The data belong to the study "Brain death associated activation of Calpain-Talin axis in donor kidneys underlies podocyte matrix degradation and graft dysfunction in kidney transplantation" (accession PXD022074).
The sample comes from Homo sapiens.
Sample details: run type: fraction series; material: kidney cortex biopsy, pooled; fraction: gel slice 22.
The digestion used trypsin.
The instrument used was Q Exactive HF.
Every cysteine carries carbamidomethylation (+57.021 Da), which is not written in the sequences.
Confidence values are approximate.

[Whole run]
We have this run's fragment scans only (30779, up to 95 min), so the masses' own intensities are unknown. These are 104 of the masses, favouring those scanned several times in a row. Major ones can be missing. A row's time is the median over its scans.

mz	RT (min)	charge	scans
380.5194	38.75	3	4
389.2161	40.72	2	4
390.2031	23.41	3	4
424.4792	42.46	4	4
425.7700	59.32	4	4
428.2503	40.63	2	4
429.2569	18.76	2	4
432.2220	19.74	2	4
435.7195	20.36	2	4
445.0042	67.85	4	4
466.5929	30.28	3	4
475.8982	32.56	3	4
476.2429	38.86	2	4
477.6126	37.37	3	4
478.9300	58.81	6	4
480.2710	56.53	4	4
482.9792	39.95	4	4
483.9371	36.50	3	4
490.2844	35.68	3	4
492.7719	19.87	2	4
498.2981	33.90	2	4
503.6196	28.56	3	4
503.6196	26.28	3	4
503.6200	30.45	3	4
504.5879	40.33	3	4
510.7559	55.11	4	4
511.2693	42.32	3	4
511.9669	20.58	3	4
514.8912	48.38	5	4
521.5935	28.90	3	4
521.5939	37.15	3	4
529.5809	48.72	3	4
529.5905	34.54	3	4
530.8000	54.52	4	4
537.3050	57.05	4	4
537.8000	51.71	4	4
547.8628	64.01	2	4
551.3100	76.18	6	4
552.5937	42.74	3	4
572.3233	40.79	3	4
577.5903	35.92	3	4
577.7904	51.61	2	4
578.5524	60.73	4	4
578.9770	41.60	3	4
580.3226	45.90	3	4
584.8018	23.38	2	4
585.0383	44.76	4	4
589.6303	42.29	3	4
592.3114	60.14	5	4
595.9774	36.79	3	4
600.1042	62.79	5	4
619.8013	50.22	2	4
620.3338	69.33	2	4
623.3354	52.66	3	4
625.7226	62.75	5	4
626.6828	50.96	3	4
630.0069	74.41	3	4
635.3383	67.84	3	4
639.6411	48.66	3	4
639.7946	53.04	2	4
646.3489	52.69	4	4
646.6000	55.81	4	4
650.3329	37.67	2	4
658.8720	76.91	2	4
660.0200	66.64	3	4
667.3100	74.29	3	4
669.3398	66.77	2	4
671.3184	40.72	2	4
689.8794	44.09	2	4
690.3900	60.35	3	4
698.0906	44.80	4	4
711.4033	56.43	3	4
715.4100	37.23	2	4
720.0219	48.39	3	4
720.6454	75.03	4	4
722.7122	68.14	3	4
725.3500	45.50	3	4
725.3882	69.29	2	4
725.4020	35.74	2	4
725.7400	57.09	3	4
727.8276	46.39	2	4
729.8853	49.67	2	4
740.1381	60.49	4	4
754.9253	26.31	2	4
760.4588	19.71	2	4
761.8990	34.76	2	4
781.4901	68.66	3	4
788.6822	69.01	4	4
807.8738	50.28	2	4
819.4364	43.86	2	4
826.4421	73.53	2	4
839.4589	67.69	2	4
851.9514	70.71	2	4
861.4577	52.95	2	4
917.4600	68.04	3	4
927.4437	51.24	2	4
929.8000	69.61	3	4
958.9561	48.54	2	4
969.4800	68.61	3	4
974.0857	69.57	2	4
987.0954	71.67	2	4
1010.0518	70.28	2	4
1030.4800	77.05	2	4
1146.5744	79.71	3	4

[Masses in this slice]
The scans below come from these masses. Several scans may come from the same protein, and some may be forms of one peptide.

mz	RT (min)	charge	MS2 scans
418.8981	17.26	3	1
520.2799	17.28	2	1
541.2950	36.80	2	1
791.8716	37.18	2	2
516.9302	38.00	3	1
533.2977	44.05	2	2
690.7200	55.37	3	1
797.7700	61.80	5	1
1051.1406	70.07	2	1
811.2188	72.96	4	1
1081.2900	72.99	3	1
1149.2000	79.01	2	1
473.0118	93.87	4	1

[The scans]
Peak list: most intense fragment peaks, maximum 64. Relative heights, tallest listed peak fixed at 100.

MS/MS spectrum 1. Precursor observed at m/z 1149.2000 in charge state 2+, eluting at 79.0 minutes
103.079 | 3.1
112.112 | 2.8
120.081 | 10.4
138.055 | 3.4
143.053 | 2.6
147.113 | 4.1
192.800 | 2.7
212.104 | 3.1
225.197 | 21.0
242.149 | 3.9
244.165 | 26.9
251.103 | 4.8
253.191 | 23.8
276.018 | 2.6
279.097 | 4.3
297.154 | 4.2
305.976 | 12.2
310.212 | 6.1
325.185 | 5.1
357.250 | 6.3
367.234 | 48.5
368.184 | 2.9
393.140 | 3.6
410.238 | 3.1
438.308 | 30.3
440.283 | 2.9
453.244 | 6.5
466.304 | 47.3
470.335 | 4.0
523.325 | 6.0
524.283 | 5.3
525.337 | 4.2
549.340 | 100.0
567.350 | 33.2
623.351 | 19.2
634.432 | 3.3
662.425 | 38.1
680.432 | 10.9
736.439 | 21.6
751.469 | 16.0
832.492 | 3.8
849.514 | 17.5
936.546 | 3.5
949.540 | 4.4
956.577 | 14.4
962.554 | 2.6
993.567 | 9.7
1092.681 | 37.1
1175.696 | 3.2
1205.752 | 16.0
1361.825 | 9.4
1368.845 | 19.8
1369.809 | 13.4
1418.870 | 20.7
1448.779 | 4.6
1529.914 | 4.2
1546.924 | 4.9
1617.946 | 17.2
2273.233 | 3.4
Assignments: 147.113 y1, 244.165 y2, 357.250 y3, 470.335 y4, 1092.681 y10, 1205.752 y11, 1418.870 y14, 1546.924 y15, 1617.946 y16, 253.191 b2, 310.212 b3, 367.234 b4, 466.304 b5, 567.350 b6, 680.432 b7, 751.469 b8, 936.546 b10, 993.567 b11, 1529.914 b16, 549.340 b6-H2O, 662.425 b7-H2O, 112.112 a1, 225.197 a2, 438.308 a5, 212.104 PN internal, 242.149 IQ internal, 325.185 LPN internal, 453.244 PNIQ internal, 524.283 PNIQA internal, 623.351 PNIQAV internal
Proposed peptide: (+26)-LLGGVTIAQGGVLPNIQAVLLPK (prob. 90%)
Protein: Histone H2A type 2-B (H2AC21, Q8IUE6) (or a close relative)

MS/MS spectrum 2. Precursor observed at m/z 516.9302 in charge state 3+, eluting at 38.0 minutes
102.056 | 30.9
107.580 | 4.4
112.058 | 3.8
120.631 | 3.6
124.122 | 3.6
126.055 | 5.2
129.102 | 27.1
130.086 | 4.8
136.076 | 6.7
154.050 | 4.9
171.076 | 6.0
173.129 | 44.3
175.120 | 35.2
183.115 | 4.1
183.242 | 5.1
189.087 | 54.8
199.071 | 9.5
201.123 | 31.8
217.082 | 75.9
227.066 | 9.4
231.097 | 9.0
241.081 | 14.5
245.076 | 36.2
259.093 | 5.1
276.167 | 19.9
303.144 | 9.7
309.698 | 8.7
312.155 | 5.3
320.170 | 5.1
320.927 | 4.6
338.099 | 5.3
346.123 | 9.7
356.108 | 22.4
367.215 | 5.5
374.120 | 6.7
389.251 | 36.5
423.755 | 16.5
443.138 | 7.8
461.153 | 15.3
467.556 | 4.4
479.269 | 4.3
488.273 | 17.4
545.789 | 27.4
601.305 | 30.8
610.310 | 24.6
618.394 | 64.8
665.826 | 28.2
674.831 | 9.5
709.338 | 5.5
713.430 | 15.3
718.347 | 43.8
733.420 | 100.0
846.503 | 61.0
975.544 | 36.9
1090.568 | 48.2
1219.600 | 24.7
Assignments: 175.120 y1, 276.167 y2, 389.251 y3, 618.394 y5, 309.698 y5 2+, 733.420 y6, 367.215 y6 2+, 846.503 y7, 423.755 y7 2+, 975.544 y8, 488.273 y8 2+, 1090.568 y9, 545.789 y9 2+, 1219.600 y10, 610.310 y10 2+, 674.831 y11 2+, 718.347 y12 2+, 201.123 b2, 479.269 y8-H2O 2+, 601.305 y10-H2O 2+, 665.826 y11-H2O 2+, 709.338 y12-H2O 2+, 183.115 b2-H2O, 312.155 b3-H2O, 173.129 a2, 189.087 SE-CO internal, 199.071 SE-H2O internal, 217.082 SE internal, 227.066 ED-H2O internal, 231.097 EE-CO internal, 241.081 EE-H2O internal, 245.076 ED internal, 259.093 EE internal, 346.123 SEE internal, 356.108 EED-H2O internal, 374.120 EED internal, 461.153 SEED internal, 102.056 imm. E
Proposed peptide: ISEEDELDTKLTR (prob. 99%)
Protein: Astrocytic phosphoprotein PEA-15 (PEA15, Q15121)

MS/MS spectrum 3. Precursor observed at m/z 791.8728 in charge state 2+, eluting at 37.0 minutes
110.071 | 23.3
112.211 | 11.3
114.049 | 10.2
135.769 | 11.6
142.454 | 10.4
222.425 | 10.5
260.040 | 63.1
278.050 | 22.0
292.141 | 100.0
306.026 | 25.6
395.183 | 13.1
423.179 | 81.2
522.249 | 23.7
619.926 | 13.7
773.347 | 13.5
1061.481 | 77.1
Assignments: 1061.481 y10, 292.141 b3, 423.179 b4, 522.249 b5, 110.071 imm. H
Proposed peptide: (+26)-AGHMVPSDQGDMALK (prob. 35%)
Protein: Retinoid-inducible serine carboxypeptidase (SCPEP1, Q9HB40), if the peptide is right

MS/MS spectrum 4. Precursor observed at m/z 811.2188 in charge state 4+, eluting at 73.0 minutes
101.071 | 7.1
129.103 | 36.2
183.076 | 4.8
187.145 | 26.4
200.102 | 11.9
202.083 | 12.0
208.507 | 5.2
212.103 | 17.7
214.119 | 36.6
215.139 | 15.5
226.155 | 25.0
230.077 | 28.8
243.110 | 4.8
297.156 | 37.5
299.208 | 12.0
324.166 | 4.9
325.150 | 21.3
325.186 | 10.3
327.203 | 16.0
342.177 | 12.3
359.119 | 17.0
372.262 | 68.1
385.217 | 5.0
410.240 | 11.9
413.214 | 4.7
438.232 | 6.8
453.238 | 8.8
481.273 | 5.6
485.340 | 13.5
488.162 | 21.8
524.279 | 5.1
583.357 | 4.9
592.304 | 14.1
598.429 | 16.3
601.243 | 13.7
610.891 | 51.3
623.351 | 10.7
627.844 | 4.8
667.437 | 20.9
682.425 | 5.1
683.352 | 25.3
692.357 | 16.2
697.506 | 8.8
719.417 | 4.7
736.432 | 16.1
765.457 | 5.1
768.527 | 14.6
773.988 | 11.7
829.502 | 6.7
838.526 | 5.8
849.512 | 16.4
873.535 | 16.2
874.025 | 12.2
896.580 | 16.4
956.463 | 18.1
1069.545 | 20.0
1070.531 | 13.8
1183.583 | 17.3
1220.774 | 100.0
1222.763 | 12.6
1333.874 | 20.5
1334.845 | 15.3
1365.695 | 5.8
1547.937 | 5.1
Assignments: 372.262 y3, 485.340 y4, 598.429 y5, 697.506 y6, 768.527 y7, 896.580 y8, 1220.774 y11, 610.891 y11 2+, 1333.874 y12, 667.437 y12 2+, 773.988 y15 2+, 873.535 y17 2+, 230.077 b2, 359.119 b3, 488.162 b4, 601.243 b5, 956.463 b8, 1069.545 b9, 1183.583 b11, 592.304 b11 2+, 692.357 b13 2+, 129.103 y1-H2O, 829.502 y16-NH3 2+, 1365.695 b13-H2O, 683.352 b13-H2O 2+, 202.083 a2, 187.145 TI-CO internal, 200.102 AQ internal, 212.103 PN internal, 214.119 GGV internal, 215.139 TI internal, 226.155 PK internal, 243.110 QGG internal, 325.186 LPN internal, 327.203 LGGV internal, 342.177 QGGV internal, 524.279 PNIQA internal, 623.351 PNIQAV internal, 101.071 imm. Q
Proposed peptide: NDEELNKLLGGVTIAQGGVLPNIQAVLLPKK (prob. 99%)
Protein: Histone H2A type 2-B (H2AC21, Q8IUE6) (or a close relative)

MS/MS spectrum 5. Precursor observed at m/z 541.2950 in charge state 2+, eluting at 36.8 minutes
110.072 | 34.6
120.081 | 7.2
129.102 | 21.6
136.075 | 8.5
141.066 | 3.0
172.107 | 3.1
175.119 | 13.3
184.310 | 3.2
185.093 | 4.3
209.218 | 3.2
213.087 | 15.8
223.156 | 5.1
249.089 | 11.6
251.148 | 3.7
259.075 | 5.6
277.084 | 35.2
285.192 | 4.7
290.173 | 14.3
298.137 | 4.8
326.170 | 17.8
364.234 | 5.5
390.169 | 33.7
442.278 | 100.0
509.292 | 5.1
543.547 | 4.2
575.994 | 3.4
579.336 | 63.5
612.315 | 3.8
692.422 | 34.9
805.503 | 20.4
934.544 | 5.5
Assignments: 175.119 y1, 442.278 y4, 579.336 y5, 290.173 y5 2+, 692.422 y6, 805.503 y7, 934.544 y8, 277.084 b2, 390.169 b3, 213.087 b2-CH4SO, 259.075 b2-H2O, 326.170 b3-CH4SO, 249.089 a2, 509.292 prec-CH4SO 2+, 223.156 LH-CO internal, 251.148 LH internal, 364.234 LLH internal, 110.072 imm. H
Proposed peptide: M(ox)ELLHPLGR (prob. 99%)
Protein: Methylmalonyl-CoA epimerase, mitochondrial (MCEE, Q96PE7)

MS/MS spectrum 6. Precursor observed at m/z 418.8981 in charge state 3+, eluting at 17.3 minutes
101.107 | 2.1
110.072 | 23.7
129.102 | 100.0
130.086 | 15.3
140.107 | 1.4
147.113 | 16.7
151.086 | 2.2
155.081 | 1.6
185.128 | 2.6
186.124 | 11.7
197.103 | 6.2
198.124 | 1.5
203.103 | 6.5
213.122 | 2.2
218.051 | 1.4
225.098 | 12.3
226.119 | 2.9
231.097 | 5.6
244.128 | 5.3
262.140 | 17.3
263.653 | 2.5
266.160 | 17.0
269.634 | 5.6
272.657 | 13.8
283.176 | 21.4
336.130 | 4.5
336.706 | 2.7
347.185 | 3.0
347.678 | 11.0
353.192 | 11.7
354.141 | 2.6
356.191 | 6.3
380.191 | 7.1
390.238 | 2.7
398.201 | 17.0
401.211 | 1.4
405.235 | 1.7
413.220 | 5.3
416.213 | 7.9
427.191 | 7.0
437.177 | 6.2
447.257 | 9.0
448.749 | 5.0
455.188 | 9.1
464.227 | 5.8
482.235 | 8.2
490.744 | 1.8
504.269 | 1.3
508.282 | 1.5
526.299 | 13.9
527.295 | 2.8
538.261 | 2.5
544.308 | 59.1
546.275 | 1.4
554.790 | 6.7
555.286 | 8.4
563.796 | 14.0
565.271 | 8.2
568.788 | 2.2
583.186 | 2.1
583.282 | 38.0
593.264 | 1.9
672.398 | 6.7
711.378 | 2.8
Assignments: 147.113 y1, 262.140 y2, 390.238 y3, 447.257 y4, 544.308 y5, 272.657 y5 2+, 672.398 y6, 336.706 y6 2+, 405.235 y7 2+, 448.749 y8 2+, 563.796 y10 2+, 583.282 b5, 711.378 b6, 356.191 b6 2+, 554.790 b10 2+, 129.102 y1-H2O, 130.086 y1-NH3, 244.128 y2-H2O, 504.269 y9-H2O 2+, 555.286 y10-NH3 2+, 213.122 b2-NH3, 565.271 b5-H2O, 347.185 b6-H2O 2+, 347.678 b6-NH3 2+, 546.275 b10-NH3 2+, 101.107 a1, 413.220 prec-NH3 3+, 155.081 PG internal, 186.124 GK internal, 197.103 SH-CO internal, 203.103 TE-CO internal, 225.098 SH internal, 231.097 TE internal, 266.160 HK internal, 283.176 KPG internal, 336.130 ESH-H2O internal, 353.192 SHK internal, 354.141 ESH internal, 398.201 PGKN(deam) internal, 455.188 TESH internal, 482.235 ESHK internal, 110.072 imm. H
Proposed peptide: KTESHKPGKN(deam)K (prob. 99%)
Protein: Histone H2A type 2-B (H2AC21, Q8IUE6)

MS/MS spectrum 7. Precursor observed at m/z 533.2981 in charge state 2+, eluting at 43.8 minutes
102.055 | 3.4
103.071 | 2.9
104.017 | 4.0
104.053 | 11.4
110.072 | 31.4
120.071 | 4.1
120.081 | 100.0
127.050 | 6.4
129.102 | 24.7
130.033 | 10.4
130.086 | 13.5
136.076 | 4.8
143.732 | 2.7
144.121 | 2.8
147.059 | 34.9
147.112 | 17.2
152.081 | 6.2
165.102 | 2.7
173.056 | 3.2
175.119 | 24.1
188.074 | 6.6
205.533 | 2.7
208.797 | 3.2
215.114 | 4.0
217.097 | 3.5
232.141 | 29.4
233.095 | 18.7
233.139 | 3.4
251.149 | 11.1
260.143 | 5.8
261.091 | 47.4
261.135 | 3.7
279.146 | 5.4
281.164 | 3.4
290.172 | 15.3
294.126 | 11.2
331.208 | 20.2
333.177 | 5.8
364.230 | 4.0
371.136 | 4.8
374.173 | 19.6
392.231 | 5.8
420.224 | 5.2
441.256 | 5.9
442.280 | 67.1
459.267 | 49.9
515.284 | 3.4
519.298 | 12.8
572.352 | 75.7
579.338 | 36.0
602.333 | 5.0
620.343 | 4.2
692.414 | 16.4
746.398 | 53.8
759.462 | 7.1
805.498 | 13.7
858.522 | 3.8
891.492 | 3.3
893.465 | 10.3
Against scan 5, this peptide measures about 15.99 Da lighter. Shared peaks include scan 5's y1, y4, y5, y5 2+, y6 and y7. Moved by the same mass: that scan's b2 to 261.091, b3 to 374.173.
Assignments: 175.119 y1, 232.141 y2, 442.280 y4, 579.338 y5, 290.172 y5 2+, 692.414 y6, 805.498 y7, 261.091 b2, 374.173 b3, 891.492 b8, 215.114 y2-NH3, 459.267 y8-NH3 2+, 233.095 a2, 251.149 LH internal, 102.055 imm. E, 104.053 imm. M, 110.072 imm. H
Proposed peptide: MELLHPLGR (prob. 99%)
Protein: Methylmalonyl-CoA epimerase, mitochondrial (MCEE, Q96PE7)

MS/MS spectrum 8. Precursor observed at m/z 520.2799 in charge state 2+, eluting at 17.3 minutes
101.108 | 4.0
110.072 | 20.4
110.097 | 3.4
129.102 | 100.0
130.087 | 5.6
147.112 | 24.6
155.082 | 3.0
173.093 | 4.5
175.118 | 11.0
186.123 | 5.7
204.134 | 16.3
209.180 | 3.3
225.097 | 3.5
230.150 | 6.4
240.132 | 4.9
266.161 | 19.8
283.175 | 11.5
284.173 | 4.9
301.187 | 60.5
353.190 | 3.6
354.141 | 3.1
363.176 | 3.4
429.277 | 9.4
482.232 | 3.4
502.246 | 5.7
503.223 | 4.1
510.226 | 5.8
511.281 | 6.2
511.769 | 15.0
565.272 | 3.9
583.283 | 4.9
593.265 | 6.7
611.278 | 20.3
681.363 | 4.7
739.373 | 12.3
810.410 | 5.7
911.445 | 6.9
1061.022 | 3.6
Assignments: 147.112 y1, 204.134 y2, 301.187 y3, 429.277 y4, 681.363 y6, 810.410 y7, 230.150 b2, 611.278 b5, 739.373 b6, 129.102 y1-H2O, 130.087 y1-NH3, 186.123 y2-H2O, 283.175 y3-H2O, 593.265 b5-H2O, 101.108 a1, 583.283 a5, 511.769 prec-NH3 2+, 155.082 PG internal, 266.161 HK internal, 510.226 ES(fo)HK internal, 110.072 imm. H
Proposed peptide: KTES(fo)HKPGK (prob. 80%); or KTESHK(fo)PGK (prob. 5%)
The doubt is over which residue is modified.
Protein: Histone H2A type 2-B (H2AC21, Q8IUE6)

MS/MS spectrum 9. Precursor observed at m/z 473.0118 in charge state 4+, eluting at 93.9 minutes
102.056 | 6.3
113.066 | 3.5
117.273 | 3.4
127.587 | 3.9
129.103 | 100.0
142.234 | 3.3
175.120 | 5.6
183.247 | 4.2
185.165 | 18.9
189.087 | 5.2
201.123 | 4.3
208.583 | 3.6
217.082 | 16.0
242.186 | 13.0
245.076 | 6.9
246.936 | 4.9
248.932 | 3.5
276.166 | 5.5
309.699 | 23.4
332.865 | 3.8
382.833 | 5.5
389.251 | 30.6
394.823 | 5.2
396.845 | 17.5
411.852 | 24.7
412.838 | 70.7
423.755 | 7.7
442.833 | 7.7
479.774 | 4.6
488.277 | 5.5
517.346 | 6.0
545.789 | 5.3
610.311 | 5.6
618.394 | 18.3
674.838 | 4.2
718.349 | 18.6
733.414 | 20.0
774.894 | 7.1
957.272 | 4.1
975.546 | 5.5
Relative to scan 2, this peptide measures about 340.25 Da heavier. Recurring here: that scan's y6, y7 2+, y8, y8 2+, y9 2+, y10 2+, y11 2+ and y12 2+.
Assignments: 175.120 y1, 276.166 y2, 389.251 y3, 517.346 y4, 618.394 y5, 309.699 y5 2+, 733.414 y6, 423.755 y7 2+, 975.546 y8, 488.277 y8 2+, 545.789 y9 2+, 610.311 y10 2+, 674.838 y11 2+, 718.349 y12 2+, 774.894 y13 2+, 185.165 a2, 102.056 imm. E
Proposed peptide: VLKISEEDELDTKLTR (prob. 99%)
Protein: Astrocytic phosphoprotein PEA-15 (PEA15, Q15121)

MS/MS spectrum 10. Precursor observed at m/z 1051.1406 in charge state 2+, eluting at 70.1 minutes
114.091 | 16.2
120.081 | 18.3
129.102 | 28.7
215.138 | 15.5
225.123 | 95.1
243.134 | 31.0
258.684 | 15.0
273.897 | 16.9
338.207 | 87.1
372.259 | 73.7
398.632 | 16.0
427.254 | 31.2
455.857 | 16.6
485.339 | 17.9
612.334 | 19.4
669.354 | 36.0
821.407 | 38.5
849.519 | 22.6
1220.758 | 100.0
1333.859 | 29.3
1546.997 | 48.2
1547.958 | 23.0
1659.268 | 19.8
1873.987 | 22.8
Assignments: 372.259 y3, 485.339 y4, 1220.758 y11, 1333.859 y12, 243.134 b2, 427.254 b4, 612.334 b6, 669.354 b7, 129.102 y1-H2O, 225.123 b2-H2O, 338.207 b3-H2O, 114.091 a1, 215.138 a2
Proposed peptide: (ac)-VTIAQGGVLPNIQAVLLPKK (prob. 40%)
Protein: Histone H2A type 2-B (H2AC21, Q8IUE6) (or a close relative), if the peptide is right

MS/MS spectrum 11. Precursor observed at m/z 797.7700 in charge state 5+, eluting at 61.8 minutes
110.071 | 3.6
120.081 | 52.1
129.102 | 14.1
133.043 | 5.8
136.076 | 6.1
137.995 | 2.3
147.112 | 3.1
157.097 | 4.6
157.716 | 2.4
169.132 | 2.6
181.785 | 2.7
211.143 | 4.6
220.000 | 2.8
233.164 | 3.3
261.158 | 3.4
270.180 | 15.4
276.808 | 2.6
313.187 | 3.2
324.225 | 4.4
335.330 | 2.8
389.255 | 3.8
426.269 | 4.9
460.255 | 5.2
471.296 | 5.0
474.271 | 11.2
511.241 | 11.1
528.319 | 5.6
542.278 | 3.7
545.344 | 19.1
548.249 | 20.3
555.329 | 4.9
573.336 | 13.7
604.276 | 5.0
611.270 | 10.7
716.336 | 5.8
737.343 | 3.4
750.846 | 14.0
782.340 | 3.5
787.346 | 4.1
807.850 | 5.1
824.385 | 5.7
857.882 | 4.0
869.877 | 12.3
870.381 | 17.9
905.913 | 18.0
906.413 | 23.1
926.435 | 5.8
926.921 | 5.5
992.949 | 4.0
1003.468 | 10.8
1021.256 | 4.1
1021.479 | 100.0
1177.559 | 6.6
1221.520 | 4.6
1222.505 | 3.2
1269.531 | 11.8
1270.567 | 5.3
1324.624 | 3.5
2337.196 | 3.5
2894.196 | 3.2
Assignments: 147.112 y1, 787.346 y7, 807.850 y14 2+, 905.913 y16 2+, 604.276 y16 3+, 992.949 y18 2+, 1221.520 b10, 611.270 b10 2+, 716.336 b12 2+, 869.877 b14 2+, 926.435 b15 2+, 129.102 y1-H2O, 1324.624 y23-NH3 2+, 110.071 imm. H, 120.081 imm. F, 133.043 imm. C(cam), 136.076 imm. Y, 870.381 b14 2+ M+1, 906.413 y16 2+ M+1
Proposed peptide: YQHDDGRVSYPLCFIFSSPVGCKPEQQMMYAGSK via the M+2 peak (prob. 90%)
Protein: Glia maturation factor beta (GMFB, P60983)

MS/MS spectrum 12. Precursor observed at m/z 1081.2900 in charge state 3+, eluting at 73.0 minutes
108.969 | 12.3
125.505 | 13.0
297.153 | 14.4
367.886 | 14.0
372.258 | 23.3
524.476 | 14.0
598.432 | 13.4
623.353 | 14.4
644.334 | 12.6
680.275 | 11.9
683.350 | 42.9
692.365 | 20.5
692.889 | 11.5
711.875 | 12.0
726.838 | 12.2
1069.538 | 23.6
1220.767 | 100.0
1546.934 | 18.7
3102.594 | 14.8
Same neutral mass as scan 4, at another charge and at about the same time. The peaks in common include that scan's b9, b13 2+, y3, y5 and y11.
Assignments: 372.258 y3, 598.432 y5, 1220.767 y11, 1069.538 b9, 692.365 b13 2+, 683.350 b13-H2O 2+, 623.353 PNIQAV internal
Proposed peptide: NDEELNKLLGGVTIAQGGVLPNIQAVLLPKK (prob. 60%)
Protein: Histone H2A type 2-B (H2AC21, Q8IUE6) (or a close relative), if the peptide is right

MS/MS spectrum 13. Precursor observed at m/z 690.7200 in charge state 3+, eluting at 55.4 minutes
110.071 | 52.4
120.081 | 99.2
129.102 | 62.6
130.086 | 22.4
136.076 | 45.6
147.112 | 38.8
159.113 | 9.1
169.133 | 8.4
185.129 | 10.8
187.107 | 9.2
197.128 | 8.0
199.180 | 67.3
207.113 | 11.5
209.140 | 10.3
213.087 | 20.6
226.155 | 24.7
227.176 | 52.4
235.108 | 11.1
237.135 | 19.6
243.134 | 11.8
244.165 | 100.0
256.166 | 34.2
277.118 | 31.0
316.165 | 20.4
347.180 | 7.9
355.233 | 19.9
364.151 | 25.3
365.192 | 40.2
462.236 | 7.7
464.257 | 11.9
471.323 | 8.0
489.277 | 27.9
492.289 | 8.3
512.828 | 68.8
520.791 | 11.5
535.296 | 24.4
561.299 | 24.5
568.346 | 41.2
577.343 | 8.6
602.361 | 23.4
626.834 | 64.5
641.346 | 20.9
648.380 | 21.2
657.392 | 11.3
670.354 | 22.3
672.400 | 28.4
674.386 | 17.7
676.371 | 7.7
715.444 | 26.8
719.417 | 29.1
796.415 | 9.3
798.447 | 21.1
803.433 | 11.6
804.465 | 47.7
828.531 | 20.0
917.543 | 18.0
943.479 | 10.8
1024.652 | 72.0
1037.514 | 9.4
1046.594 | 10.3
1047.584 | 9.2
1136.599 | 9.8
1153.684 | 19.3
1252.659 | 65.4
Assignments: 147.112 y1, 670.354 y6, 798.447 y7, 520.791 y9 2+, 1252.659 y11, 626.834 y11 2+, 676.371 y12 2+, 365.192 b3, 464.257 b4, 535.296 b5, 648.380 b6, 719.417 b7, 129.102 y1-H2O, 130.086 y1-NH3, 347.180 b3-H2O, 256.166 AIA internal, 355.233 VAIA internal, 110.071 imm. H, 120.081 imm. F, 136.076 imm. Y
Proposed peptide: LNHVAIAVPDLEKAAAFYK (prob. 99%)
Protein: Methylmalonyl-CoA epimerase, mitochondrial (MCEE, Q96PE7)
Looks chimeric with: LLEPVLLLGKER [z=2] - 227.176 b2, 489.277 y4, 602.361 y5, 715.444 y6, 828.531 y7, 1024.652 y9, 1153.684 y10

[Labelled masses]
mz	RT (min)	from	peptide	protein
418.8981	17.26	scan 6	KTESHKPGKN(deam)K	H2AC21
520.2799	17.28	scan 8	KTES(fo)HKPGK (site uncertain)	H2AC21
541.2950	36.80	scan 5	M(ox)ELLHPLGR	MCEE
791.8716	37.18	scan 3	(+26)-AGHMVPSDQGDMALK (only a guess)	SCPEP1, if the peptide is right
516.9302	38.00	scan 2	ISEEDELDTKLTR	PEA15
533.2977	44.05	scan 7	MELLHPLGR	MCEE
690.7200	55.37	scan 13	LNHVAIAVPDLEKAAAFYK	MCEE
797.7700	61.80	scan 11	YQHDDGRVSYPLCFIFSSPVGCKPEQQMMYAGSK via the M+2 peak	GMFB
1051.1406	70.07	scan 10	(ac)-VTIAQGGVLPNIQAVLLPKK (only a guess)	H2AC21 (or a close relative), if the peptide is right
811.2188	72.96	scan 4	NDEELNKLLGGVTIAQGGVLPNIQAVLLPKK	H2AC21 (or a close relative)
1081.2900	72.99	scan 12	NDEELNKLLGGVTIAQGGVLPNIQAVLLPKK (uncertain)	H2AC21 (or a close relative), if the peptide is right
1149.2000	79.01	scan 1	(+26)-LLGGVTIAQGGVLPNIQAVLLPK	H2AC21 (or a close relative)
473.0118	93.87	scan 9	VLKISEEDELDTKLTR	PEA15

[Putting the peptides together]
- Scans 1, 4, 6 and 8: 4 peptides of Histone H2A type 2-B (H2AC21, Q8IUE6). These scans cover residues 90-130 of its 130 residues. 2 of the peptides could also come from a close relative. Scans 10 and 12 may belong here too.
- Scans 2 and 9: 2 peptides of Astrocytic phosphoprotein PEA-15 (PEA15, Q15121). These scans cover residues 86-101 of its 130 residues.
- Scans 5, 7 and 13: 2 peptides of Methylmalonyl-CoA epimerase, mitochondrial (MCEE, Q96PE7). These scans cover residues 48-66 and 96-104 of its 176 residues.